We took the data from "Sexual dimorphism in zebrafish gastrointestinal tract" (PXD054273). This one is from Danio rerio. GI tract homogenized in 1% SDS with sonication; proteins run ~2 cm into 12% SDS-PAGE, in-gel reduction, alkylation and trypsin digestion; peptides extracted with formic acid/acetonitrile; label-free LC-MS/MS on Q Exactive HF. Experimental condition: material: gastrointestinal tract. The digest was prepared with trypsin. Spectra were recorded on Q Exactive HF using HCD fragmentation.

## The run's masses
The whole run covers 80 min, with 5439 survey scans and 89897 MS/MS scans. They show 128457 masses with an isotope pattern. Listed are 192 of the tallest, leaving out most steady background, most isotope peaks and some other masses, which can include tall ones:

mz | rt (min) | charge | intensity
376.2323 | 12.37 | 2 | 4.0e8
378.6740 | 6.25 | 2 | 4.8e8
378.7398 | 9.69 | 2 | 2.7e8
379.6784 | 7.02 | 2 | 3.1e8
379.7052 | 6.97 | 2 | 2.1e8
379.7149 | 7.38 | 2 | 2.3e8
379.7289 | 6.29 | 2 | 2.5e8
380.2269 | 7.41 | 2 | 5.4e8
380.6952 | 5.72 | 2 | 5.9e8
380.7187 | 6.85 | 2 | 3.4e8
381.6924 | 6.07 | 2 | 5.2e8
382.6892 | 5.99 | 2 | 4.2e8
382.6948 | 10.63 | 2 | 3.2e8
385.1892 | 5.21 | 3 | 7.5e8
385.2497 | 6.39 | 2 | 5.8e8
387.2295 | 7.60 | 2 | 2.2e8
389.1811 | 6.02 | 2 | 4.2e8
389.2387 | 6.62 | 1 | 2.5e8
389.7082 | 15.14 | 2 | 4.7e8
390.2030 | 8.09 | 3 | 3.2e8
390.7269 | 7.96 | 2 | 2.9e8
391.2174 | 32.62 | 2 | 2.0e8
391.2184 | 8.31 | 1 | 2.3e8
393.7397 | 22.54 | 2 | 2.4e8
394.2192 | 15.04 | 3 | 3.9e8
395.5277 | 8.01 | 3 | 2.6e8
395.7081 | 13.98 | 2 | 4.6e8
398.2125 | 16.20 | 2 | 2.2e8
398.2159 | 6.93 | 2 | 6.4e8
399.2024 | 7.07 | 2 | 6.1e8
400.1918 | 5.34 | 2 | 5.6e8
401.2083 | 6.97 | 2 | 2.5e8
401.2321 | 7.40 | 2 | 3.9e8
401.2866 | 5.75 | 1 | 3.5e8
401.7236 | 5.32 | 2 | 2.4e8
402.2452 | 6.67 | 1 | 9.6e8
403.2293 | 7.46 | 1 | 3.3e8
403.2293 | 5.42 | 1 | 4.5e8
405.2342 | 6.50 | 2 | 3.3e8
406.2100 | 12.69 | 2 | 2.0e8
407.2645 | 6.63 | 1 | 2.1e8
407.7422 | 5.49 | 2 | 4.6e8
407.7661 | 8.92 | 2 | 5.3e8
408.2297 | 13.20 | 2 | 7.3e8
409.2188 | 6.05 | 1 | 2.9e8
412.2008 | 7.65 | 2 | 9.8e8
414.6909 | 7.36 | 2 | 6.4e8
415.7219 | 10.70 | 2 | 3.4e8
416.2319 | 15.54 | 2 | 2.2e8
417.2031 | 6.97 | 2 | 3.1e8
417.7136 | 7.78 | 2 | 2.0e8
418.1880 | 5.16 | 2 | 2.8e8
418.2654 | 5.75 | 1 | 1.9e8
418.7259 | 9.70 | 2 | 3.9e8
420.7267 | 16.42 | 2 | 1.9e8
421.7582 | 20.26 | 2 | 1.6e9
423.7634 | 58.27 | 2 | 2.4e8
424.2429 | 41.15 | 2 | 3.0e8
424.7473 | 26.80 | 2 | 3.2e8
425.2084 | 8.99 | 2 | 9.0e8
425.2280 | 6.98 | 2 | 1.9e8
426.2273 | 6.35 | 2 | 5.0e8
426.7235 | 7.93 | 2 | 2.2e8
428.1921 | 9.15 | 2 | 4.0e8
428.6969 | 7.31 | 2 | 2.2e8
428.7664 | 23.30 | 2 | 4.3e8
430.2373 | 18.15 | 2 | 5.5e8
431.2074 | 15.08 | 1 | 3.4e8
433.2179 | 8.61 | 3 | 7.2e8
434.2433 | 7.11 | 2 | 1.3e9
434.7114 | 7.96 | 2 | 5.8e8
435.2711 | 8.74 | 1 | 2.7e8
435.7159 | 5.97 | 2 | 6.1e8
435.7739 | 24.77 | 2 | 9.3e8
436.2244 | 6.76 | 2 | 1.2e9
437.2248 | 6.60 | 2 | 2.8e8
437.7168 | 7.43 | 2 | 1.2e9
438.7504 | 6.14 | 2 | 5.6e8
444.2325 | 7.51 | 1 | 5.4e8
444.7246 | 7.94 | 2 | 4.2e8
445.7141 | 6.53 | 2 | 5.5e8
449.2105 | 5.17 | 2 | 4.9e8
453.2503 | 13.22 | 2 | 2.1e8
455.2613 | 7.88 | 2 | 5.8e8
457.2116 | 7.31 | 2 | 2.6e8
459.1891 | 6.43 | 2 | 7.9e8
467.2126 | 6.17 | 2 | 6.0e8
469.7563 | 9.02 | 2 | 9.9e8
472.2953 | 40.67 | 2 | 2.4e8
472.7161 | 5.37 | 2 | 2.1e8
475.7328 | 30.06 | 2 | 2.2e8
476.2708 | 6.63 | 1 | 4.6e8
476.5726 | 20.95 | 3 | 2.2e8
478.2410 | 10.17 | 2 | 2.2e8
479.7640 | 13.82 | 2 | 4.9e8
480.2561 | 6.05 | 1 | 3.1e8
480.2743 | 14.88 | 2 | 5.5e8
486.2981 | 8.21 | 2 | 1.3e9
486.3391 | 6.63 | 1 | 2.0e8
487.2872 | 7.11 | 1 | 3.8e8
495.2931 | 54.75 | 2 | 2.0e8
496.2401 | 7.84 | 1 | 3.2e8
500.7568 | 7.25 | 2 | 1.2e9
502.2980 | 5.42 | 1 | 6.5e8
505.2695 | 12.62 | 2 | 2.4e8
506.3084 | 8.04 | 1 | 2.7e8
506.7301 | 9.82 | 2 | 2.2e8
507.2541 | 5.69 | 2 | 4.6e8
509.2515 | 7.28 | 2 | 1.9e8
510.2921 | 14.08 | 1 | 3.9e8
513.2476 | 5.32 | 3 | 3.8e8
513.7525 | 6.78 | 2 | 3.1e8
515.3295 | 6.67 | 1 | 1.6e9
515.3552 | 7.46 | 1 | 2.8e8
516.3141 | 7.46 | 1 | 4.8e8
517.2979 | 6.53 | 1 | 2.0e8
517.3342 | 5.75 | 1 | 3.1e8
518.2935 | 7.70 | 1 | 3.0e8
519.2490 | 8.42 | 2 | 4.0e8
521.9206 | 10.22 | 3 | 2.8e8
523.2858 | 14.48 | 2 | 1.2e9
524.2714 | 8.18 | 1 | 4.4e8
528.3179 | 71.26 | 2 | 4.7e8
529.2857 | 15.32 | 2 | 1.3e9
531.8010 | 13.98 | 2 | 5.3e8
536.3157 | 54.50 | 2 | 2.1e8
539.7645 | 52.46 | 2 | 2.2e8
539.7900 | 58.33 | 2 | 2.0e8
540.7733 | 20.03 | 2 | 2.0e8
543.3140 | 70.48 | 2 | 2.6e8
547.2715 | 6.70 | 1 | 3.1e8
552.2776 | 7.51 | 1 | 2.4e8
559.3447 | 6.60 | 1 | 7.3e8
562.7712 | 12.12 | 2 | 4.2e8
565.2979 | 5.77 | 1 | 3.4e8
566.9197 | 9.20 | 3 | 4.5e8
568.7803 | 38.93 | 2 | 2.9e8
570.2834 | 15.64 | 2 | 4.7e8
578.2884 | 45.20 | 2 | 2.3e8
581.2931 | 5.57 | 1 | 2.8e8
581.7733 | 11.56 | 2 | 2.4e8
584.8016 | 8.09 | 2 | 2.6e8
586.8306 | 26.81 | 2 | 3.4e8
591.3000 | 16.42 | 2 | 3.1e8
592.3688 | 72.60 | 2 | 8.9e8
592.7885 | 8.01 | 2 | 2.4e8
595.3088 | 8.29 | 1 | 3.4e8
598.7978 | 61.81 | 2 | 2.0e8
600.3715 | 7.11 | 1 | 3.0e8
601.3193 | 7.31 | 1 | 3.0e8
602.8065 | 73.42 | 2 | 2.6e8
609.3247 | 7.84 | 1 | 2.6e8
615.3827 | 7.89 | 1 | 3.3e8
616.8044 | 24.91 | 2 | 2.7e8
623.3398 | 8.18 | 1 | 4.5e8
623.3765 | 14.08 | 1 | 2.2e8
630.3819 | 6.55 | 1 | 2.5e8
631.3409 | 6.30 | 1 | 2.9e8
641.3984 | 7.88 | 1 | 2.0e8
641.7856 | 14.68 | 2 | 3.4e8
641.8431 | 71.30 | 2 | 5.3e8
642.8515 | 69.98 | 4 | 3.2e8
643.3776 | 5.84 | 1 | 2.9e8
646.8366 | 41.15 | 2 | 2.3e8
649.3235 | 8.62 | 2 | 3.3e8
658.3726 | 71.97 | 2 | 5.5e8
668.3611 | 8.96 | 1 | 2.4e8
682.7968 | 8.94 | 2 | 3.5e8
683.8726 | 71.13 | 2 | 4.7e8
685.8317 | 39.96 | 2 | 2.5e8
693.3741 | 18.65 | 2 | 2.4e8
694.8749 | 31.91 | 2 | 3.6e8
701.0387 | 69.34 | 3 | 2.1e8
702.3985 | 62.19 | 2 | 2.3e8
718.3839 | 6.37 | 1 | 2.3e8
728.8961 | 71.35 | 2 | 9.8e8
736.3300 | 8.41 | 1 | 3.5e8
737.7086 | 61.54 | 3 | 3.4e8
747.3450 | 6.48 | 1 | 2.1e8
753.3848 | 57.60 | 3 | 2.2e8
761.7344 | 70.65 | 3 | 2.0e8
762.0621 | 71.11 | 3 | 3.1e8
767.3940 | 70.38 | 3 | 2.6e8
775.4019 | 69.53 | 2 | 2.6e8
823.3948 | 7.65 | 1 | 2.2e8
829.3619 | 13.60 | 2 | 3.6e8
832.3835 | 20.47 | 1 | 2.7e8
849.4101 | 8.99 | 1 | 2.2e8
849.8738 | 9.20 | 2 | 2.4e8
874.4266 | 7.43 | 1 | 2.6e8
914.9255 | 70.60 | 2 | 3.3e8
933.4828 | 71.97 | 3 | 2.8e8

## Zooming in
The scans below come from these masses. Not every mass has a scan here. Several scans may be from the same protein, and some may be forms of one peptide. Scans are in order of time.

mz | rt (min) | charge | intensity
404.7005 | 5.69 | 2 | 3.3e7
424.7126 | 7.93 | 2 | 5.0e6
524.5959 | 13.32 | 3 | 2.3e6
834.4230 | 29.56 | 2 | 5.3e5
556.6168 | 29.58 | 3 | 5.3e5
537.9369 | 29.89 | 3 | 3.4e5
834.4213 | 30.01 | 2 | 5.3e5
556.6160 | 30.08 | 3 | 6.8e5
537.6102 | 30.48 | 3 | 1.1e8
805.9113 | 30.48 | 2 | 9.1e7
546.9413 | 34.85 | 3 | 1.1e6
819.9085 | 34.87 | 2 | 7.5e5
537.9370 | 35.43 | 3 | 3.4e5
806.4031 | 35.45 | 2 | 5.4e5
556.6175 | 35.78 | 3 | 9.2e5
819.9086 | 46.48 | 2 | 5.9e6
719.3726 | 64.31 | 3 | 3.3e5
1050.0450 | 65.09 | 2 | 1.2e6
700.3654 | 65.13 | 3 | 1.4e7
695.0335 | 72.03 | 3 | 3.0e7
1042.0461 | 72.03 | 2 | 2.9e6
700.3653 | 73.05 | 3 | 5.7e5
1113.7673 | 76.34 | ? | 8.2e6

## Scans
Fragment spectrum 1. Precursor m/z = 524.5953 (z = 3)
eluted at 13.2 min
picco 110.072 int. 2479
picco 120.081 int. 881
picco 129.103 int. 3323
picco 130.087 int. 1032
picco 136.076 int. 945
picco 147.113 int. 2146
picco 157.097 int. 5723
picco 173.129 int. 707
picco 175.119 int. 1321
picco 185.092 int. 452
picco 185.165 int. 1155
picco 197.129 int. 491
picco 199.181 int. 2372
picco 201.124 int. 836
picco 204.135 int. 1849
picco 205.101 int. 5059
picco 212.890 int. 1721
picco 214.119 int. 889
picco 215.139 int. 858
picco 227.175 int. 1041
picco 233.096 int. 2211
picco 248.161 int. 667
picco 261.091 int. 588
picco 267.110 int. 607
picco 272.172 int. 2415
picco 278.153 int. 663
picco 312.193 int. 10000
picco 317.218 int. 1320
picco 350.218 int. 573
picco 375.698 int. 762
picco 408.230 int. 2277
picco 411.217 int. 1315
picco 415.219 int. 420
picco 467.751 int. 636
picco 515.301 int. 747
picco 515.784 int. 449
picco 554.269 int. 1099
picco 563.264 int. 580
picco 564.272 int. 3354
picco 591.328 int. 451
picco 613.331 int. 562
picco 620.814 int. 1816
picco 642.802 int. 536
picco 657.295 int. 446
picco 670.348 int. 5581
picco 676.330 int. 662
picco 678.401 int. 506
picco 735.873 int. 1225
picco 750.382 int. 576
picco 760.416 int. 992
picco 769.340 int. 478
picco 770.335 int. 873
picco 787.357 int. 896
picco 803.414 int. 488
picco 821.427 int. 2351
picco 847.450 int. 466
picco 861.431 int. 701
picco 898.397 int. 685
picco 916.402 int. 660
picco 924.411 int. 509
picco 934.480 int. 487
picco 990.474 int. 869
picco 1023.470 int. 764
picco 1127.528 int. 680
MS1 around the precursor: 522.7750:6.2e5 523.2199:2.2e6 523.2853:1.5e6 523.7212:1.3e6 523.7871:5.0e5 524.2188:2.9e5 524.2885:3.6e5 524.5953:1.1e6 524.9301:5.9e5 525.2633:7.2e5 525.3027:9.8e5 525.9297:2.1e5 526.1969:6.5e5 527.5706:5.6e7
Matched peaks: 147.11 (y1 +K); 204.14 (y2 +G); 317.22 (y3 +L); 861.43 (y7); 990.47 (y8 +E); 1127.53 (y9 +H); 564.27 (y9^2+); 620.81 (y10^2+ +I); 670.35 (y11^2+ +V); 735.87 (y12^2+ +M); 233.10 (b2 +TM); 129.10 (y1-H2O); 130.09 (y1-NH3); 415.22 (y4-NH3); 821.43 (b7-H2O); 411.22 (b7-H2O^2+); 205.10 (a2); 350.22 (VIH internal); 110.07 (immonium H)
Call: TMVIHEKED(cam)DLGK - very weak; else TMVIHEK(cam)EDDLGK - very weak; else TMVIHEKE(cam)DDLGK - very weak; else TMVIHEKEDD(cam)LGK - very weak
Source protein: Superoxide dismutase [Cu-Zn] (sod1, O73872), if the peptide is right

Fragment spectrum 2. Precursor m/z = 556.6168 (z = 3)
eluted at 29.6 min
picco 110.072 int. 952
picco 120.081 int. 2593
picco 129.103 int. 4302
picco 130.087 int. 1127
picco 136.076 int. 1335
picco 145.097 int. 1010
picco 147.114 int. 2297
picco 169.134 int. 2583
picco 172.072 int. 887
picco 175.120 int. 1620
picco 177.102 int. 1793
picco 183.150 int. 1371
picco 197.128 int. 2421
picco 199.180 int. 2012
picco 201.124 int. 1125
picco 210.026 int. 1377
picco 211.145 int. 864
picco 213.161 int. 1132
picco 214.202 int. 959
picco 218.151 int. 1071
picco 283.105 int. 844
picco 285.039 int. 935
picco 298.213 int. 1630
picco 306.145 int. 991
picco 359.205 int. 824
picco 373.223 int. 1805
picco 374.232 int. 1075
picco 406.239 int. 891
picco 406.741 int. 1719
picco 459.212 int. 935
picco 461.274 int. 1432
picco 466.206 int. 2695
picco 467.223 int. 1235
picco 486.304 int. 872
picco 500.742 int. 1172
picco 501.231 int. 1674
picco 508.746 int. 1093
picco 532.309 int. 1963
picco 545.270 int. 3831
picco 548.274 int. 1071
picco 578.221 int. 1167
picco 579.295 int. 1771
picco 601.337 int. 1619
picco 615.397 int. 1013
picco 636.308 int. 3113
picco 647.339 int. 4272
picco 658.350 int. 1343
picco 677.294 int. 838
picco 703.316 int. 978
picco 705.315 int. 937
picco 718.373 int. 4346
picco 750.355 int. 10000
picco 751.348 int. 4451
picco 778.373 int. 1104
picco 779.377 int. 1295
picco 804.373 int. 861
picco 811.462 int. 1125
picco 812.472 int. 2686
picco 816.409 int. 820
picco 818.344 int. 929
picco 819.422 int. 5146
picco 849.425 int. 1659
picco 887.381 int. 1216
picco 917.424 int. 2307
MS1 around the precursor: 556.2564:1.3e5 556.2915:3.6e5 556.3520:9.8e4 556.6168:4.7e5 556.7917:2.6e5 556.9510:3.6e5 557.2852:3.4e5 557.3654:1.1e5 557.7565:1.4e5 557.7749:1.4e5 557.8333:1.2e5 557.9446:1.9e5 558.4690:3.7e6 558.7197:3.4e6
Matched peaks: 147.11 (y1 +K); 218.15 (y2 +A); 461.27 (y5 +SGV); 532.31 (y6 +A); 647.34 (y7 +D); 718.37 (y8 +A); 819.42 (y9 +T); 466.21 (b4); 579.30 (b5 +L); 636.31 (b6 +G); 750.36 (b7 +N); 849.43 (b8 +V); 129.10 (y1-H2O); 130.09 (y1-NH3); 201.12 (y2-NH3); 467.22 (b9-NH3^2+); 172.07 (GN internal); 110.07 (immonium H)
Call: H(cam)VGDLGNVTADASGVAK - very weak; else HVGD(cam)LGNVTADASGVAK - very weak; else (cam)-HVGDLGNVTADASGVAK - very weak
Source protein: Superoxide dismutase [Cu-Zn] (sod1, O73872), if the peptide is right

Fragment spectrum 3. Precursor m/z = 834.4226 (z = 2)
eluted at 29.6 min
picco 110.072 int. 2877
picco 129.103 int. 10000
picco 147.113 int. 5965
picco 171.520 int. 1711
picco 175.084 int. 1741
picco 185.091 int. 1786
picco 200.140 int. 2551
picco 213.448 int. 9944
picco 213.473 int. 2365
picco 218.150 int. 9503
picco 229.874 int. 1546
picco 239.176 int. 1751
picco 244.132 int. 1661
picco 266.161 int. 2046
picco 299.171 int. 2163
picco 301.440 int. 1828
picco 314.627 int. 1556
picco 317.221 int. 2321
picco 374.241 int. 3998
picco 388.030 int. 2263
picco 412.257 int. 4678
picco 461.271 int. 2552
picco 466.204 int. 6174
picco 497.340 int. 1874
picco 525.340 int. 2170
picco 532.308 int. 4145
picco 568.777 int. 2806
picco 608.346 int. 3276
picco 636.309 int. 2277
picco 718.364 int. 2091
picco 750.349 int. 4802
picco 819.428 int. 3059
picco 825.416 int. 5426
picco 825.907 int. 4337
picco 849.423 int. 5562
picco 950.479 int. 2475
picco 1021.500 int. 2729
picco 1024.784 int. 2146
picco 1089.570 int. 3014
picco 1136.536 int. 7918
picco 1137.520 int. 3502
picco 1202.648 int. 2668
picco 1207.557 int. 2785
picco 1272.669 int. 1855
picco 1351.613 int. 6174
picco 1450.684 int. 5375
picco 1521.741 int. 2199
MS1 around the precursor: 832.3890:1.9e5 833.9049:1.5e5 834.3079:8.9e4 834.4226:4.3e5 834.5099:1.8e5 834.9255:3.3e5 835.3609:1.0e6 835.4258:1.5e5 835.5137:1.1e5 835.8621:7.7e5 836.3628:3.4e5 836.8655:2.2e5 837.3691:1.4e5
Matched peaks: 147.11 (y1 +K); 218.15 (y2 +A); 317.22 (y3 +V); 374.24 (y4 +G); 461.27 (y5 +S); 532.31 (y6 +A); 718.36 (y8 +AD); 819.43 (y9 +T); 1089.57 (y12 +GNV); 1202.65 (y13 +L); 466.20 (b4); 636.31 (b6 +LG); 750.35 (b7 +N); 849.42 (b8 +V); 950.48 (b9 +T); 1021.50 (b10 +A); 1136.54 (b11 +D); 568.78 (b11^2+); 1207.56 (b12 +A); 1351.61 (b14 +SG); 1450.68 (b15 +V); 1521.74 (b16 +A); 129.10 (y1-H2O); 200.14 (y2-H2O); 266.16 (a2); 825.42 (precursor-H2O^2+); 825.91 (precursor-NH3^2+); 110.07 (immonium H)
Call: H(cam)VGDLGNVTADASGVAK - very weak; else HVGD(cam)LGNVTADASGVAK - very weak; else (cam)-HVGDLGNVTADASGVAK - very weak
Source protein: Superoxide dismutase [Cu-Zn] (sod1, O73872), if the peptide is right

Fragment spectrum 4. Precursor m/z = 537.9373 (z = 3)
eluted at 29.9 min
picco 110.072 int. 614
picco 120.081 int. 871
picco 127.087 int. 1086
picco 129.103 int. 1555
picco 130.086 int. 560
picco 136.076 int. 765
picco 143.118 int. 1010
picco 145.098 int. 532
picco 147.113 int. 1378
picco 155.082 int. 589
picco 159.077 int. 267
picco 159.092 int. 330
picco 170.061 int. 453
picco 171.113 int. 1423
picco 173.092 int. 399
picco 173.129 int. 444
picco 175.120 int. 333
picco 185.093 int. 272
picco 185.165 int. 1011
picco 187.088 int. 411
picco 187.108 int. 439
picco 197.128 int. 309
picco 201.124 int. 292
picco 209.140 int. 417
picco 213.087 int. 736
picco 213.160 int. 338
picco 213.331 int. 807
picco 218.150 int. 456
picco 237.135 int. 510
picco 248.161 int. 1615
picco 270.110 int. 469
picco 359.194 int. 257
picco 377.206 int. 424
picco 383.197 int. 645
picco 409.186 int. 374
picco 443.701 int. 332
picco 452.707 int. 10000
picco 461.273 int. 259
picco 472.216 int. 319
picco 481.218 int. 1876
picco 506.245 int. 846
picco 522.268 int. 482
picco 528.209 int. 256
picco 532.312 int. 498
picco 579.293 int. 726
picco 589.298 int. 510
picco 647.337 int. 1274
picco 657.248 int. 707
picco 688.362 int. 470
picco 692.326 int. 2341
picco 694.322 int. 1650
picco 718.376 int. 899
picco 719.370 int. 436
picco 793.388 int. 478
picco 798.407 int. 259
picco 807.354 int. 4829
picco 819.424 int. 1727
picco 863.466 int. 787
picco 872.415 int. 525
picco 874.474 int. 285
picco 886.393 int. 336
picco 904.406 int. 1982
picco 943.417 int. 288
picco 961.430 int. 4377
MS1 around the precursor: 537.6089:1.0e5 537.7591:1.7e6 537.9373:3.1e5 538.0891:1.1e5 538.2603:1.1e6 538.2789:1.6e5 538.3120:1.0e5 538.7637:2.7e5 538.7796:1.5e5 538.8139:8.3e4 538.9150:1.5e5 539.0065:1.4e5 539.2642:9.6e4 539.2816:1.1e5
Matched peaks: 147.11 (y1 +K); 218.15 (y2 +A); 461.27 (y5 +SGV); 532.31 (y6 +A); 647.34 (y7 +D); 718.38 (y8 +A); 819.42 (y9 +T); 237.14 (b2 +HV); 409.19 (b4 +GD); 522.27 (b5 +L); 579.29 (b6 +G); 694.32 (b7 +N(deam)); 793.39 (b8 +V); 129.10 (y1-H2O); 130.09 (y1-NH3); 201.12 (y2-NH3); 209.14 (a2); 110.07 (immonium H)
Call: HVGDLGN(deam)VTADASGVAK - very strong
Source protein: Superoxide dismutase [Cu-Zn] (sod1, O73872)

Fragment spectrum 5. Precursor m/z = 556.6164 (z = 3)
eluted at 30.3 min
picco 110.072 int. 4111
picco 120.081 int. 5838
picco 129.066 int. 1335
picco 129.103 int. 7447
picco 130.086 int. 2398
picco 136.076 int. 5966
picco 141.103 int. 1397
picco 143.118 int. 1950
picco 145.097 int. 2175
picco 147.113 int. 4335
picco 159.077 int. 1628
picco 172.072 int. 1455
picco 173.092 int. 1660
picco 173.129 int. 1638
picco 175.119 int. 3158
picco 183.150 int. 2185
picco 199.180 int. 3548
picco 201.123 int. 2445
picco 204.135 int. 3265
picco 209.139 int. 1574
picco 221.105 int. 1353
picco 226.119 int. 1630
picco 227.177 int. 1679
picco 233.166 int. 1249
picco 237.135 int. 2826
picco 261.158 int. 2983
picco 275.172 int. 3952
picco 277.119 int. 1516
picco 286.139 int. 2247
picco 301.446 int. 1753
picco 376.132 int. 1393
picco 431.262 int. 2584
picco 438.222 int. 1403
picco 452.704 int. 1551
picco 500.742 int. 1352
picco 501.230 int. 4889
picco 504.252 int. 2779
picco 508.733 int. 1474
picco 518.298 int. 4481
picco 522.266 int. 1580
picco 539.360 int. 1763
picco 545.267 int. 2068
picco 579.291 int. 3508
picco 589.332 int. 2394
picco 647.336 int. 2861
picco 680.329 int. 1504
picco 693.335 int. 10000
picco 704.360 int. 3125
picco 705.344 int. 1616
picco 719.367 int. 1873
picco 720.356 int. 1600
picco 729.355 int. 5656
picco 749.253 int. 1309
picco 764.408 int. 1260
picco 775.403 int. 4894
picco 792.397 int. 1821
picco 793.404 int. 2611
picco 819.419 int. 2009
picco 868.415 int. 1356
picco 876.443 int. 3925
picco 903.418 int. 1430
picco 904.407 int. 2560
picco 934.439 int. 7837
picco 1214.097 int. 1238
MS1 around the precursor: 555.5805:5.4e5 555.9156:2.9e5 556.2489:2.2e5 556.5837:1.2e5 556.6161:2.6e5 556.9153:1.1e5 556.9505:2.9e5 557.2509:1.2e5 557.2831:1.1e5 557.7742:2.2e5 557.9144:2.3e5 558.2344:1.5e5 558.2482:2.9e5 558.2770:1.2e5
Matched peaks: none
Call: unidentified

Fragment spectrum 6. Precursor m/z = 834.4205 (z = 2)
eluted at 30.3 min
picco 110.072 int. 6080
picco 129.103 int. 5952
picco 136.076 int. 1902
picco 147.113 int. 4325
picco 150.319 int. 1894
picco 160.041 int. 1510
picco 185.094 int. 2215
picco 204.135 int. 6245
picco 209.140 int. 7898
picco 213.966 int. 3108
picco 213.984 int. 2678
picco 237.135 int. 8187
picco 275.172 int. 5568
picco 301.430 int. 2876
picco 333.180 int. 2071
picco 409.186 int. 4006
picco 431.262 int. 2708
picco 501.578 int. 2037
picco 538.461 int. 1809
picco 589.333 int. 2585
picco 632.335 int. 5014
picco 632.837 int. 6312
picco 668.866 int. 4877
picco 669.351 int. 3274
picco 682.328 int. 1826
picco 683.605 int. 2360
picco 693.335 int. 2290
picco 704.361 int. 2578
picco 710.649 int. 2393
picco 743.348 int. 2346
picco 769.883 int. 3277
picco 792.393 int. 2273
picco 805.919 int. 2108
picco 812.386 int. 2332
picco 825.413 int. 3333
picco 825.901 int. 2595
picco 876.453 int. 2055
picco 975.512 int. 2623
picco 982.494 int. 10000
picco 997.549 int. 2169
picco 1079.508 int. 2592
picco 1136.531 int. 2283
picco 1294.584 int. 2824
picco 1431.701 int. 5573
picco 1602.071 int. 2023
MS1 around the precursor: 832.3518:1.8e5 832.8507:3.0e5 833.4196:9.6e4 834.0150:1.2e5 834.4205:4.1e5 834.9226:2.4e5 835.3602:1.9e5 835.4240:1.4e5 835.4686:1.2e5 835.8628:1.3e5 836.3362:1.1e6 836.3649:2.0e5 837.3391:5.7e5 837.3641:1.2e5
Matched peaks: none
Call: none found

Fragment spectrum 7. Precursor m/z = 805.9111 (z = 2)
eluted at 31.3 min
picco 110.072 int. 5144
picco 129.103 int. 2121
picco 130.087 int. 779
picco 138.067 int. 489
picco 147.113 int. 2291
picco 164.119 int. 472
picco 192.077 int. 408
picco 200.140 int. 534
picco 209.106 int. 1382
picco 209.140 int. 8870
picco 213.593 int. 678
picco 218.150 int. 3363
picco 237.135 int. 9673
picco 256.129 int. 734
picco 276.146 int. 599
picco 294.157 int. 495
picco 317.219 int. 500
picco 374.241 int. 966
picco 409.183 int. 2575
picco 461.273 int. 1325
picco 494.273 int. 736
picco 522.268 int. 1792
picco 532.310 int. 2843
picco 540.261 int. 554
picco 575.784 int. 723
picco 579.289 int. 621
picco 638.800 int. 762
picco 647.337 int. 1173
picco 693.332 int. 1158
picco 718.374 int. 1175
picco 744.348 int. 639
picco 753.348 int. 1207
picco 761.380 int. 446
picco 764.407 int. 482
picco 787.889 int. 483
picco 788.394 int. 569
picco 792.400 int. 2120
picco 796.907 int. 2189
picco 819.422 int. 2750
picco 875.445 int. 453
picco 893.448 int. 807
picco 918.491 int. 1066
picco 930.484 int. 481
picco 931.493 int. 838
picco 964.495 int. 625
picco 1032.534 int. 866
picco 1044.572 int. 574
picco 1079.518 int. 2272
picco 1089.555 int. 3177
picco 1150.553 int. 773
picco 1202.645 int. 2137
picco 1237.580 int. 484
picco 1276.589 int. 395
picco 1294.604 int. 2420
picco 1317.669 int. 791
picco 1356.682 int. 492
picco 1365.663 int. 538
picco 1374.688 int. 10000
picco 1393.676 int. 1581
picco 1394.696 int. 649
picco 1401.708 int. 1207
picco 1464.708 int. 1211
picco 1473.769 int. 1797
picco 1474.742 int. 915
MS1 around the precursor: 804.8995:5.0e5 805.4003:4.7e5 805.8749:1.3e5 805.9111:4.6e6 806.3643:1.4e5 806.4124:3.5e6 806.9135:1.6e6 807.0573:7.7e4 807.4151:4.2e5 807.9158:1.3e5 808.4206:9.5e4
Relative to scan 4, this peptide measures about 0.98 Da lighter. Recurring here: scan 4's b6, y1, y2, y5, y6, y7, y8 and y9. Moved by the same mass: that scan's b7 to 693.33, b8 to 792.40.
Matched peaks: 147.11 (y1 +K); 218.15 (y2 +A); 317.22 (y3 +V); 374.24 (y4 +G); 461.27 (y5 +S); 532.31 (y6 +A); 647.34 (y7 +D); 718.37 (y8 +A); 819.42 (y9 +T); 918.49 (y10 +V); 1032.53 (y11 +N); 1089.56 (y12 +G); 1202.65 (y13 +L); 1317.67 (y14 +D); 1374.69 (y15 +G); 1473.77 (y16 +V); 237.14 (b2 +HV); 294.16 (b3 +G); 409.18 (b4 +D); 522.27 (b5 +L); 579.29 (b6 +G); 693.33 (b7 +N); 792.40 (b8 +V); 893.45 (b9 +T); 964.50 (b10 +A); 1079.52 (b11 +D); 540.26 (b11^2+); 1150.55 (b12 +A); 575.78 (b12^2+); 1237.58 (b13 +S); 1294.60 (b14 +G); 1393.68 (b15 +V); 1464.71 (b16 +A); 129.10 (y1-H2O); 130.09 (y1-NH3); 200.14 (y2-H2O); 1356.68 (y15-H2O); 276.15 (b3-H2O); 875.45 (b9-H2O); 1276.59 (b14-H2O); 638.80 (b14-H2O^2+); 209.14 (a2); 494.27 (a5); 764.41 (a8); 796.91 (precursor-H2O^2+); 110.07 (immonium H)
Call: HVGDLGNVTADASGVAK - very strong
Source protein: Superoxide dismutase [Cu-Zn] (sod1, O73872)

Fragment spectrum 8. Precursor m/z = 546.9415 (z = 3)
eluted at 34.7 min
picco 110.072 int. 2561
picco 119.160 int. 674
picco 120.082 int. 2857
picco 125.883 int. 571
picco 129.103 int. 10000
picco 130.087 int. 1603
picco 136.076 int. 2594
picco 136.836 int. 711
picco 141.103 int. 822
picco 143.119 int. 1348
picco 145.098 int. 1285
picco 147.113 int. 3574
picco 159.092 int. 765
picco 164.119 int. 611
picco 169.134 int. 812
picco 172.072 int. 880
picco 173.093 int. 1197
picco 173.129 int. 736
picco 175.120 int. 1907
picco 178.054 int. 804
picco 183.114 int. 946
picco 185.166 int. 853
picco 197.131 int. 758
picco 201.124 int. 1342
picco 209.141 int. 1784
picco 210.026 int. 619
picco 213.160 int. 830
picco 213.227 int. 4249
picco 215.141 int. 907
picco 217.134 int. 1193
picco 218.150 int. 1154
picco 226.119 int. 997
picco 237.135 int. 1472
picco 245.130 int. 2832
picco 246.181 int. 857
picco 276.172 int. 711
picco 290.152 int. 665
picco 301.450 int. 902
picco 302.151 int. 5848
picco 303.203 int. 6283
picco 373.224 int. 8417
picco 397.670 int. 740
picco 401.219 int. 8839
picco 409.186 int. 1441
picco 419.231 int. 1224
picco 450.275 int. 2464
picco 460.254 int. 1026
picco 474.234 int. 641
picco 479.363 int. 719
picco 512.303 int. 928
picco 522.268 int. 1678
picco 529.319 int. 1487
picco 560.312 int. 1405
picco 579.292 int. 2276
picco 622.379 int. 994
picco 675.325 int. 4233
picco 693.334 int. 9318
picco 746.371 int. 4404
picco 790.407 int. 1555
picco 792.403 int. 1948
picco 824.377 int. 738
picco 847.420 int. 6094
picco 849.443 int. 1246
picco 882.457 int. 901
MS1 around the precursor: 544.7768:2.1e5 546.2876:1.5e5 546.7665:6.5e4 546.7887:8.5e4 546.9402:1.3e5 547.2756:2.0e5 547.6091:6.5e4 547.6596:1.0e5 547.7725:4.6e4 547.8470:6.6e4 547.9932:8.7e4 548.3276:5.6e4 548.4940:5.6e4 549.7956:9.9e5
Relative to scan 7, this peptide measures about 28.00 Da heavier. Recurring here: that scan's b2, b4, b5, b6, b7, b8, y1 and y2. Shifted by that mass: scan 7's y6 to 560.31, y7 to 675.33, y8 to 746.37, y9 to 847.42.
Matched peaks: 147.11 (y1 +K); 218.15 (y2 +A); 560.31 (y6); 675.33 (y7 +D); 746.37 (y8 +A); 847.42 (y9 +T); 237.14 (b2 +HV); 409.19 (b4 +GD); 522.27 (b5 +L); 579.29 (b6 +G); 290.15 (b6^2+); 693.33 (b7 +N); 792.40 (b8 +V); 129.10 (y1-H2O); 130.09 (y1-NH3); 201.12 (y2-NH3); 474.23 (b10-NH3^2+); 209.14 (a2); 110.07 (immonium H)
Call: HVGDLGNVTADAS(fo)GVAK - strong
Source protein: Superoxide dismutase [Cu-Zn] (sod1, O73872)

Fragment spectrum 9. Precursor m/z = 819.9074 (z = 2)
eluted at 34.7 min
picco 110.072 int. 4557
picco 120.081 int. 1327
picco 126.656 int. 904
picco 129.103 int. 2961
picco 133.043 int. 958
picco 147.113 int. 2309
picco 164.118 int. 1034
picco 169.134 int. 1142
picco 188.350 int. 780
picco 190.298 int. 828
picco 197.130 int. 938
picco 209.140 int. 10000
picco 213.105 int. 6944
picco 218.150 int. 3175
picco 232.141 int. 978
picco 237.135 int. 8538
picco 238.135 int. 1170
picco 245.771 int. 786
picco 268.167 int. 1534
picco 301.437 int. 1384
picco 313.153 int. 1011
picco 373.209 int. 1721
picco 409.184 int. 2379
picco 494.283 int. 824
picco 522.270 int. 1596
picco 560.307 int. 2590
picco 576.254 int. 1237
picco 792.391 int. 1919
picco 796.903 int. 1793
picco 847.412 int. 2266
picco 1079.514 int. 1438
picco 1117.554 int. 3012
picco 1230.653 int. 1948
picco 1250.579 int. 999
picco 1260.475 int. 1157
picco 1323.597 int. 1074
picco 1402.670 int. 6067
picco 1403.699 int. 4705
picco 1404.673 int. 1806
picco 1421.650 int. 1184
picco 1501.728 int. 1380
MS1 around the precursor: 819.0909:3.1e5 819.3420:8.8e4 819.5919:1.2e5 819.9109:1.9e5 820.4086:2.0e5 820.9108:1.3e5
The same neutral mass as scan 8, at another charge and at about the same time. Shared peaks include scan 8's b2, b4, b5, b8, y1, y2, y6 and y9.
Matched peaks: 147.11 (y1 +K); 218.15 (y2 +A); 560.31 (y6); 847.41 (y9 +TAD); 1117.55 (y12 +GNV); 1230.65 (y13 +L); 1402.67 (y15 +GD); 1501.73 (y16 +V); 237.14 (b2 +HV); 409.18 (b4 +GD); 522.27 (b5 +L); 792.39 (b8 +GNV); 1079.51 (b11 +TAD); 1421.65 (b15); 129.10 (y1-H2O); 209.14 (a2); 110.07 (immonium H)
Call: HVGDLGNVTADAS(fo)GVAK - strong
Source protein: Superoxide dismutase [Cu-Zn] (sod1, O73872)

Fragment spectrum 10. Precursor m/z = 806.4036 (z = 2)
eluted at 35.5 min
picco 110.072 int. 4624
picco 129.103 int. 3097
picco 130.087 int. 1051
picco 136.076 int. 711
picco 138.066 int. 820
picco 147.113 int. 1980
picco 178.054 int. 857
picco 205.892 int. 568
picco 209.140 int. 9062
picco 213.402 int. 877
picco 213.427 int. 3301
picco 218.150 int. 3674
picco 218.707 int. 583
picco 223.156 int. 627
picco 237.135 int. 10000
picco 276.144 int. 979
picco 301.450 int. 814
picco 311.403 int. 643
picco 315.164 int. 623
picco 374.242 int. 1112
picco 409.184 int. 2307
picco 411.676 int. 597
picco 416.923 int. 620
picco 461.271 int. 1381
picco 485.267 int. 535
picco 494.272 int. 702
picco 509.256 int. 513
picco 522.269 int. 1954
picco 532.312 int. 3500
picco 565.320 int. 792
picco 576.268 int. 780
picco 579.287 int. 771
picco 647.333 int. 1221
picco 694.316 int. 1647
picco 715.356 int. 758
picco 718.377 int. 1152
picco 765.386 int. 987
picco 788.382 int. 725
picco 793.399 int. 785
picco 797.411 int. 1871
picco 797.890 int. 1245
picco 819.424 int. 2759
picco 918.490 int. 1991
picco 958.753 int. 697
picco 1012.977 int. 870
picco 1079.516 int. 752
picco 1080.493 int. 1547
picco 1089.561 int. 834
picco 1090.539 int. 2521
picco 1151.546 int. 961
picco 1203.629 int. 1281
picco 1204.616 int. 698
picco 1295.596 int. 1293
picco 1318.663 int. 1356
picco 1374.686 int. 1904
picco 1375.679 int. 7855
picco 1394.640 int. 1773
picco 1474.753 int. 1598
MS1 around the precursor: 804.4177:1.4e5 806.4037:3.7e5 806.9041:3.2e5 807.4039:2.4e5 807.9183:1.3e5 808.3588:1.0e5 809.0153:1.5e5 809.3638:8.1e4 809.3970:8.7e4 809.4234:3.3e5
Same neutral mass as scan 4, at another charge, but 6 min later. Shared peaks include scan 4's b8, y1, y2, y5, y6, y7, y8 and y9.
Matched peaks: 147.11 (y1 +K); 218.15 (y2 +A); 374.24 (y4 +GV); 461.27 (y5 +S); 532.31 (y6 +A); 647.33 (y7 +D); 718.38 (y8 +A); 819.42 (y9 +T); 918.49 (y10 +V); 1090.54 (y12 +GN(deam)); 1203.63 (y13 +L); 1318.66 (y14 +D); 1375.68 (y15 +G); 1474.75 (y16 +V); 237.14 (b2 +HV); 409.18 (b4 +GD); 522.27 (b5 +L); 579.29 (b6 +G); 694.32 (b7 +N(deam)); 793.40 (b8 +V); 1080.49 (b11 +TAD); 1151.55 (b12 +A); 576.27 (b12^2+); 1295.60 (b14 +SG); 1394.64 (b15 +V); 129.10 (y1-H2O); 130.09 (y1-NH3); 276.14 (b3-H2O); 209.14 (a2); 494.27 (a5); 765.39 (a8); 797.41 (precursor-H2O^2+); 797.89 (precursor-NH3^2+); 110.07 (immonium H)
Call: HVGDLGN(deam)VTADASGVAK - very strong
Source protein: Superoxide dismutase [Cu-Zn] (sod1, O73872)

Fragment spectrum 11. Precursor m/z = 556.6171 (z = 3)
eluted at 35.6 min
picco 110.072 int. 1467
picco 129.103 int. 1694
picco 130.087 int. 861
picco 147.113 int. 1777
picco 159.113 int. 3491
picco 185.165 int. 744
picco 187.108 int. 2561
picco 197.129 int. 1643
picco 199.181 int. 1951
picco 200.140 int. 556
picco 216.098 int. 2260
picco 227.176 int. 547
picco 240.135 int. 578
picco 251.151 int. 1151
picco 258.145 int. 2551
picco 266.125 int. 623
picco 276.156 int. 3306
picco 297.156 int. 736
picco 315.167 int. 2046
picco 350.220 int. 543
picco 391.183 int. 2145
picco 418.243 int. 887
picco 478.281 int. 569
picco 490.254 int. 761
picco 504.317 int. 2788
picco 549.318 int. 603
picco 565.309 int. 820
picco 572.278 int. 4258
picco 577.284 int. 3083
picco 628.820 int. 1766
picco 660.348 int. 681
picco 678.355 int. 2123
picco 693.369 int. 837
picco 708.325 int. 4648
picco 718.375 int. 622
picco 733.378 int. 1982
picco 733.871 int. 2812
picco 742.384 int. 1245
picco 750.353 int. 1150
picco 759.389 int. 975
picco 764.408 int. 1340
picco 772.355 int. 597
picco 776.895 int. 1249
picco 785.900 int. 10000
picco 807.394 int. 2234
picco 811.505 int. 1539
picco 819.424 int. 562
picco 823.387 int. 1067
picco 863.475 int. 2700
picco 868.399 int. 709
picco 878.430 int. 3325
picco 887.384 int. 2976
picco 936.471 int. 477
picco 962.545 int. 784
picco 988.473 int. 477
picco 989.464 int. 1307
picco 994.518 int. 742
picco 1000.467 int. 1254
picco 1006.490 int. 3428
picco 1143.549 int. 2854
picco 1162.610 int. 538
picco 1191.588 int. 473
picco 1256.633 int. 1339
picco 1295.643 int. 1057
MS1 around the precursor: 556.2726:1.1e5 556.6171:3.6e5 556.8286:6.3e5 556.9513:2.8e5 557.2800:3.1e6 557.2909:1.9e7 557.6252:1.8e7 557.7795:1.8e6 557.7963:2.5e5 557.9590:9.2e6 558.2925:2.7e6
Matched peaks: 147.11 (y1 +K); 159.11 (y3^2+ +VA); 718.38 (y8); 819.42 (y9 +T); 750.35 (b7); 129.10 (y1-H2O); 130.09 (y1-NH3); 200.14 (y2-H2O); 258.15 (y6-NH3^2+); 315.17 (y7-H2O^2+); 110.07 (immonium H)
Call: (cam)-HVGDLGNVTADASGVAK - very weak; else H(cam)VGDLGNVTADASGVAK - very weak; else HVGD(cam)LGNVTADASGVAK - very weak
Source protein: Superoxide dismutase [Cu-Zn] (sod1, O73872), if the peptide is right

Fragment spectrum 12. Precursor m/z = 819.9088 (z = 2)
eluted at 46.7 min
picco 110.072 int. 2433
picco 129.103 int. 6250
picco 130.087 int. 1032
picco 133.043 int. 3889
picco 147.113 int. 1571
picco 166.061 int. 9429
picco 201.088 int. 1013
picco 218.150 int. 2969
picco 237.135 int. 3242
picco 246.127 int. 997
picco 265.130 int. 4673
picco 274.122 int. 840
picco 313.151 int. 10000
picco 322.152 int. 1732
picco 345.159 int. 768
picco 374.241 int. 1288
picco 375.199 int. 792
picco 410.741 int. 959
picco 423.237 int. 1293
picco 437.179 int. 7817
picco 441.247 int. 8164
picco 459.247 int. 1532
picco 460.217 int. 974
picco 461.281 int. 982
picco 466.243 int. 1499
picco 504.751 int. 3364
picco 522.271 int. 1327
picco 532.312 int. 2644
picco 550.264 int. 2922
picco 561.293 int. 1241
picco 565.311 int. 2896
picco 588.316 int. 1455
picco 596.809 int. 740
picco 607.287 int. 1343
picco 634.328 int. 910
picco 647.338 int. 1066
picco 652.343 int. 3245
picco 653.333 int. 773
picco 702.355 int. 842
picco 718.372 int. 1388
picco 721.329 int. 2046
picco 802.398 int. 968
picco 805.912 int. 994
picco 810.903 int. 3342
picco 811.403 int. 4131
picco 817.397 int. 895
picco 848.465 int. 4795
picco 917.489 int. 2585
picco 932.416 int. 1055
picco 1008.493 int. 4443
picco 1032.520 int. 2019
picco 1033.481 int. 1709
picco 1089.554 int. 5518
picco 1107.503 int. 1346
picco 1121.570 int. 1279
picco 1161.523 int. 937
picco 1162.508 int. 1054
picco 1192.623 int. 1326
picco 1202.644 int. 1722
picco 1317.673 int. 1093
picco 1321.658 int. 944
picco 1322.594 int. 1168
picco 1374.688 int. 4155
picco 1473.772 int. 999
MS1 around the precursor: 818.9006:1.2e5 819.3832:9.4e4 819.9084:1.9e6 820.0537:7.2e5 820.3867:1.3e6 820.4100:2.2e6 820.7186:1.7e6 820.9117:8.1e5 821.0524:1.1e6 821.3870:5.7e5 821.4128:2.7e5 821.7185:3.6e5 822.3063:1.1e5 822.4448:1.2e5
Against scan 7, the neutral mass is about 28.00 Da heavier. Recurring here: scan 7's y6, y7, y8, y12, y13, y14, y15 and y16. Shifted by that mass: that scan's b2 to 265.13, b3 to 322.15, b4 to 437.18, b5 to 550.26, b6 to 607.29.
Matched peaks: 147.11 (y1 +K); 218.15 (y2 +A); 374.24 (y4 +GV); 532.31 (y6 +AS); 647.34 (y7 +D); 718.37 (y8 +A); 1089.55 (y12); 1202.64 (y13 +L); 1317.67 (y14 +D); 1374.69 (y15 +G); 1473.77 (y16 +V); 166.06 (b1 +(fo)-H); 265.13 (b2 +V); 322.15 (b3 +G); 437.18 (b4 +D); 550.26 (b5 +L); 607.29 (b6 +G); 721.33 (b7 +N); 1107.50 (b11); 1322.59 (b14 +ASG); 129.10 (y1-H2O); 130.09 (y1-NH3); 1161.52 (b12-NH3); 237.14 (a2); 522.27 (a5); 810.90 (precursor-H2O^2+); 811.40 (precursor-NH3^2+); 110.07 (immonium H)
Call: (fo)-HVGDLGNVTADASGVAK - strong
Source protein: Superoxide dismutase [Cu-Zn] (sod1, O73872)

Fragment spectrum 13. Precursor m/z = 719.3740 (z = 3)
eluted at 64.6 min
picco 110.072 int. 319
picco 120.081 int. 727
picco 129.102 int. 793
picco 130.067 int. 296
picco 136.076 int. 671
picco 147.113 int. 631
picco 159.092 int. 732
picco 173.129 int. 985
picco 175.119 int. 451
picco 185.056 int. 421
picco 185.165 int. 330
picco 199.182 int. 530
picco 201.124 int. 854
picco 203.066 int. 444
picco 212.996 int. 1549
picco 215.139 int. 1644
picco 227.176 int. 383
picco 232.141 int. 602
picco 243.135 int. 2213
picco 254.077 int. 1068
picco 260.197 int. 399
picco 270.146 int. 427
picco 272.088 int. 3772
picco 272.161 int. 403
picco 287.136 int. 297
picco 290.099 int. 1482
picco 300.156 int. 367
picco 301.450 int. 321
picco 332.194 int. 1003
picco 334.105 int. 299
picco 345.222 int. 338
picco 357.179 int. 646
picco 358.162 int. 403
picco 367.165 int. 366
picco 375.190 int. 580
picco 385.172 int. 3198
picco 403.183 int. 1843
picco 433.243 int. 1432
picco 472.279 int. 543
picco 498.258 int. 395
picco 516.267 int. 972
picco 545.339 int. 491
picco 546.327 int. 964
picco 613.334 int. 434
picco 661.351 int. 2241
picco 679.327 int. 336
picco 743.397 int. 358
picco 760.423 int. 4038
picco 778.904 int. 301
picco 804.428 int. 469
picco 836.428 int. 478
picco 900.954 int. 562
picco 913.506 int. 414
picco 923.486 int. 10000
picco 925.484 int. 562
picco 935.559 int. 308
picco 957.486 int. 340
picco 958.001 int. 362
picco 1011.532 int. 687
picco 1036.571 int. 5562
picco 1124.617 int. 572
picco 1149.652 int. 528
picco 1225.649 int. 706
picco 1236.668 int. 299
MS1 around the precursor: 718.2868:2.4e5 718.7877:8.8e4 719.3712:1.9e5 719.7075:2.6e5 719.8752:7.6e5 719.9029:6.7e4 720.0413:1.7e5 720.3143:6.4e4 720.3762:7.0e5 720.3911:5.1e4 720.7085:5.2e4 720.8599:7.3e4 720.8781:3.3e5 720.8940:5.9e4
Matched peaks: 175.12 (y1 +R); 232.14 (y2 +G); 345.22 (y3 +I); 545.34 (y5 +SI); 1011.53 (y9); 1124.62 (y10 +L); 1225.65 (y11 +T); 613.33 (y11^2+); 743.40 (y13^2+ +M(ox)L); 778.90 (y14^2+ +A); 836.43 (y15^2+ +D); 900.95 (y16^2+ +E); 957.49 (y17^2+ +I); 243.14 (b2 +IE); 804.43 (y15-CH4SO^2+); 215.14 (a2); 110.07 (immonium H)
Call: IEIEDAM(ox)LTLSGQH(cam)SIIGR - moderate
Source protein: Superoxide dismutase [Cu-Zn] (sod1, O73872), if the peptide is right

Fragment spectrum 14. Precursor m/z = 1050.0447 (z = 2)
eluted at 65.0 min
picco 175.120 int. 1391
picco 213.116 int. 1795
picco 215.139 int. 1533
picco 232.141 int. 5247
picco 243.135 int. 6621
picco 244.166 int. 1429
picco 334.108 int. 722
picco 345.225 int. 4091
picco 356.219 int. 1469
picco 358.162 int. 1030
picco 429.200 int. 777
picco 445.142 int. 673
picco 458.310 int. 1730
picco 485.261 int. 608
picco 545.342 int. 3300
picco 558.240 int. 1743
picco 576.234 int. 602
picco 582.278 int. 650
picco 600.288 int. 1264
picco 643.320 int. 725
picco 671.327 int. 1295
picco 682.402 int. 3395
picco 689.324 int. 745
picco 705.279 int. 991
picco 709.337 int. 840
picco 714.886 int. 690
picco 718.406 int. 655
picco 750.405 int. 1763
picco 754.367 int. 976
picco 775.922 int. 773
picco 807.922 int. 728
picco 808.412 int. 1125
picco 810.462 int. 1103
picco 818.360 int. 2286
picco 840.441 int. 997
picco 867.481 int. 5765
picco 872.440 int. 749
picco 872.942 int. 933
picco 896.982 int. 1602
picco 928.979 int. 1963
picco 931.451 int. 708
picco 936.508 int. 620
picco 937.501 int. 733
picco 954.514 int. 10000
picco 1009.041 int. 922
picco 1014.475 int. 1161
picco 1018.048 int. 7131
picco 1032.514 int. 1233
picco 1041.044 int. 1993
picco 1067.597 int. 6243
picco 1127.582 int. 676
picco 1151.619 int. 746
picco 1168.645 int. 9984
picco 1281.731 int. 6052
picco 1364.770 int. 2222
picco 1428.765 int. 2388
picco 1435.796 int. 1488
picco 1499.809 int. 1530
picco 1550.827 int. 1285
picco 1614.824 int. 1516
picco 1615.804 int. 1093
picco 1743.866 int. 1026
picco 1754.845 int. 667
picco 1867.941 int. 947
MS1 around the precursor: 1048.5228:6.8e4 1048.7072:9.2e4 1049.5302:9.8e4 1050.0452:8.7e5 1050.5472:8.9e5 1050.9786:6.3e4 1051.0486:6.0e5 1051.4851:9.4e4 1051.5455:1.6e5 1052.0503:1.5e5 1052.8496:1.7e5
Matched peaks: 175.12 (y1 +R); 232.14 (y2 +G); 345.23 (y3 +I); 458.31 (y4 +I); 545.34 (y5 +S); 682.40 (y6 +H); 810.46 (y7 +Q); 867.48 (y8 +G); 954.51 (y9 +S); 1067.60 (y10 +L); 1168.65 (y11 +T); 1281.73 (y12 +L); 1428.77 (y13 +M(ox)); 714.89 (y13^2+); 1499.81 (y14 +A); 750.41 (y14^2+); 1614.82 (y15 +D); 807.92 (y15^2+); 1743.87 (y16 +E); 872.44 (y16^2+); 928.98 (y17^2+ +I); 243.14 (b2 +IE); 356.22 (b3 +I); 485.26 (b4 +E); 600.29 (b5 +D); 671.33 (b6 +A); 818.36 (b7 +M(ox)); 931.45 (b8 +L); 1867.94 (b17); 936.51 (y9-H2O); 1151.62 (y11-NH3); 1364.77 (y13-CH4SO); 1435.80 (y14-CH4SO); 718.41 (y14-CH4SO^2+); 1550.83 (y15-CH4SO); 775.92 (y15-CH4SO^2+); 840.44 (y16-CH4SO^2+); 896.98 (y17-CH4SO^2+); 582.28 (b5-H2O); 754.37 (b7-CH4SO); 1014.48 (b9-H2O); 215.14 (a2); 1018.05 (precursor-CH4SO^2+); 1041.04 (precursor-H2O^2+); 334.11 (DAM(ox) internal); 358.16 (IED internal); 429.20 (IEDA internal); 872.94 (y16^2+ iso1)
Call: IEIEDAM(ox)LTLSGQHSIIGR - very strong
Source protein: Superoxide dismutase [Cu-Zn] (sod1, O73872)

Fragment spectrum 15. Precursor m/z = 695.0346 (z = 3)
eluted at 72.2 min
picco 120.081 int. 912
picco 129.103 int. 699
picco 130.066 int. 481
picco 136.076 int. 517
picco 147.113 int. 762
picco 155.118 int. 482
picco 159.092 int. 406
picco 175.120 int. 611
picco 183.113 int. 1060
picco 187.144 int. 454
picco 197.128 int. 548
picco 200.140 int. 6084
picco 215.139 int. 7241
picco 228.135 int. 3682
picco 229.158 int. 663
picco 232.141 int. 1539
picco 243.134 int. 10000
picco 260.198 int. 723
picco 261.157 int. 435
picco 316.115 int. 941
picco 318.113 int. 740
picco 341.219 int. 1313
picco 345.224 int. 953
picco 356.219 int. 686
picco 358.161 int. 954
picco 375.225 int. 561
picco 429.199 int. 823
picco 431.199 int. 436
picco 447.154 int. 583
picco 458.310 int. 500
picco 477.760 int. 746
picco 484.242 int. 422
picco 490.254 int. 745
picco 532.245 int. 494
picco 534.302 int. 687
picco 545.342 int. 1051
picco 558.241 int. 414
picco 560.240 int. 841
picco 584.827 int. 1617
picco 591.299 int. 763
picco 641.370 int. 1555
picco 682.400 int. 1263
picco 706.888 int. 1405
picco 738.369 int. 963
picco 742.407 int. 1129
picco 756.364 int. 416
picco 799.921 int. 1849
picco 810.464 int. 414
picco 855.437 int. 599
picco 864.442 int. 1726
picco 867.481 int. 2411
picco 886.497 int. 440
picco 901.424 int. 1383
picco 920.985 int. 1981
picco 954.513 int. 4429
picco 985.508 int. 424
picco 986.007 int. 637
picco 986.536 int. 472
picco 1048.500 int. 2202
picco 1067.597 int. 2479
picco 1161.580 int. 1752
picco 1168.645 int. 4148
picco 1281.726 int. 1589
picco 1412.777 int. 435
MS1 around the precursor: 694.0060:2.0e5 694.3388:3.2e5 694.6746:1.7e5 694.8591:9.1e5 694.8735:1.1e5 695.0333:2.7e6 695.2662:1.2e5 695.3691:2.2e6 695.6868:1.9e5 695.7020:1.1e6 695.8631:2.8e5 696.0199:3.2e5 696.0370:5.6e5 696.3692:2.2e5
Relative to scan 14, this peptide measures about 15.99 Da lighter. Recurring here: that scan's y5, y6, y7, y8, y9, y10, y11 and y12. Shifted by that mass, divided by the ion's charge: that scan's y13 to 1412.78, y13^2+ to 706.89, y14^2+ to 742.41, y15^2+ to 799.92, y16^2+ to 864.44.
Matched peaks: 175.12 (y1 +R); 232.14 (y2 +G); 345.22 (y3 +I); 458.31 (y4 +I); 545.34 (y5 +S); 682.40 (y6 +H); 810.46 (y7 +Q); 867.48 (y8 +G); 954.51 (y9 +S); 477.76 (y9^2+); 1067.60 (y10 +L); 534.30 (y10^2+); 1168.65 (y11 +T); 584.83 (y11^2+); 1281.73 (y12 +L); 641.37 (y12^2+); 1412.78 (y13 +M); 706.89 (y13^2+); 742.41 (y14^2+ +A); 799.92 (y15^2+ +D); 864.44 (y16^2+ +E); 920.99 (y17^2+ +I); 985.51 (y18^2+ +E); 243.13 (b2 +IE); 356.22 (b3 +I); 855.44 (y16-H2O^2+); 215.14 (a2); 316.12 (EDA internal); 318.11 (DAM internal); 358.16 (IED internal); 429.20 (IEDA internal); 431.20 (DAML internal); 447.15 (EDAM internal); 986.01 (y18^2+ iso1)
Call: IEIEDAMLTLSGQHSIIGR - very strong
Source protein: Superoxide dismutase [Cu-Zn] (sod1, O73872)

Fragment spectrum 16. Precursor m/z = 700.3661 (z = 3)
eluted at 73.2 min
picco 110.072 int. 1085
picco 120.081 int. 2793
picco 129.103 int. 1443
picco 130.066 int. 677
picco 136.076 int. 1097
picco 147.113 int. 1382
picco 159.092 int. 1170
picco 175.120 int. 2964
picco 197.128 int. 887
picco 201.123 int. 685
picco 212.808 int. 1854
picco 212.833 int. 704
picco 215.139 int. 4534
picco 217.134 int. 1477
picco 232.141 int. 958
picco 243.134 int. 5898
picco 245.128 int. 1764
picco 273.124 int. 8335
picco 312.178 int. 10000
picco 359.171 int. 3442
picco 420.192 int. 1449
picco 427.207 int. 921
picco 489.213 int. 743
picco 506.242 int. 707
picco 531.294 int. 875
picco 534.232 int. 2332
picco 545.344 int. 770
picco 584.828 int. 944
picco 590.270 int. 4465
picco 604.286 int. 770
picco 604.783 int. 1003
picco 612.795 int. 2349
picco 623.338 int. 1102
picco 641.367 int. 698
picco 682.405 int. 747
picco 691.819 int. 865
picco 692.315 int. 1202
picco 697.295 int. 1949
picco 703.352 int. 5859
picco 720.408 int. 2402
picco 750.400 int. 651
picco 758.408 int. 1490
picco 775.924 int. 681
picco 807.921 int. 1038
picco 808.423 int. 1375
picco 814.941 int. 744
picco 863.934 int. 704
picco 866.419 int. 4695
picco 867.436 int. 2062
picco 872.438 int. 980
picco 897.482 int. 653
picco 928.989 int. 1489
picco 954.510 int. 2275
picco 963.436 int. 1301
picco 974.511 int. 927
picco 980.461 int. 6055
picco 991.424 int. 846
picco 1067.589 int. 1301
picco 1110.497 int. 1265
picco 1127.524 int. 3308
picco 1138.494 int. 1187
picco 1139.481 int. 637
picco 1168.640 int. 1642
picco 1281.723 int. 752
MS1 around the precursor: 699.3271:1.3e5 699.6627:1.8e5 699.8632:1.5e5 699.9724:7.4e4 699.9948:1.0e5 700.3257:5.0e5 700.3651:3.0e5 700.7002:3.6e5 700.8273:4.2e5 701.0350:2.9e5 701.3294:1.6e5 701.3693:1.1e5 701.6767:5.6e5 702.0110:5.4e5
Same neutral mass as scan 14, in a different charge state, but 8 min later. Recurring here: that scan's y9, y10, y11, y12, y14^2+, y15^2+, y16^2+ and y17^2+.
Matched peaks: 175.12 (y1 +R); 232.14 (y2 +G); 545.34 (y5 +SII); 682.41 (y6 +H); 954.51 (y9 +SGQ); 1067.59 (y10 +L); 1168.64 (y11 +T); 584.83 (y11^2+); 1281.72 (y12 +L); 641.37 (y12^2+); 750.40 (y14^2+ +AM(ox)); 807.92 (y15^2+ +D); 872.44 (y16^2+ +E); 928.99 (y17^2+ +I); 243.13 (b2 +IE); 775.92 (y15-CH4SO^2+); 863.93 (y16-NH3^2+); 215.14 (a2); 110.07 (immonium H); 808.42 (y15^2+ iso1)
Call: IEIEDAM(ox)LTLSGQHSIIGR - very strong
Source protein: Superoxide dismutase [Cu-Zn] (sod1, O73872)

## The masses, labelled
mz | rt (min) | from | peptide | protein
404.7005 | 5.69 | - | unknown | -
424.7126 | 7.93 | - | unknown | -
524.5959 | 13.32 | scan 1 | TMVIHEKED(cam)DLGK (only a guess) | sod1, if the peptide is right
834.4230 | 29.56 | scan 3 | H(cam)VGDLGNVTADASGVAK (only a guess) | sod1, if the peptide is right
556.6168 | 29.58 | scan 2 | H(cam)VGDLGNVTADASGVAK (only a guess) | sod1, if the peptide is right
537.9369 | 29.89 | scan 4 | HVGDLGN(deam)VTADASGVAK | sod1
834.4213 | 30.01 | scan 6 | unknown | -
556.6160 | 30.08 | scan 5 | unknown | -
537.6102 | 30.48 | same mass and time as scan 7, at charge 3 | HVGDLGNVTADASGVAK | sod1
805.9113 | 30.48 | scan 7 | HVGDLGNVTADASGVAK | sod1
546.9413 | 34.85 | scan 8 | HVGDLGNVTADAS(fo)GVAK | sod1
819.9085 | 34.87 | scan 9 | HVGDLGNVTADAS(fo)GVAK | sod1
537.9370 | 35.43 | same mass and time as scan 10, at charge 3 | HVGDLGN(deam)VTADASGVAK | sod1
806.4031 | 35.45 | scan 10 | HVGDLGN(deam)VTADASGVAK | sod1
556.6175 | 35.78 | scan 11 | (cam)-HVGDLGNVTADASGVAK (only a guess) | sod1, if the peptide is right
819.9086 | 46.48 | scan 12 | (fo)-HVGDLGNVTADASGVAK | sod1
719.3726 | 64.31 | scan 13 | IEIEDAM(ox)LTLSGQH(cam)SIIGR (uncertain) | sod1, if the peptide is right
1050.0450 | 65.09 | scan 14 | IEIEDAM(ox)LTLSGQHSIIGR | sod1
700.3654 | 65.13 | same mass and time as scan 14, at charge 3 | IEIEDAM(ox)LTLSGQHSIIGR | sod1
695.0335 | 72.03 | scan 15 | IEIEDAMLTLSGQHSIIGR | sod1
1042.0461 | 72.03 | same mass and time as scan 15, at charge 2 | IEIEDAMLTLSGQHSIIGR | sod1
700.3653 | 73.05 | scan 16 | IEIEDAM(ox)LTLSGQHSIIGR | sod1
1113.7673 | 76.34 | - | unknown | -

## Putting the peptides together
- Scans 4, 7, 8, 9, 10, 12, 14, 15 and 16: 2 peptides of Superoxide dismutase [Cu-Zn] (sod1, O73872). These scans cover residues 81-116 of its 154 residues. Scans 1, 2, 3, 11 and 13 may belong here too.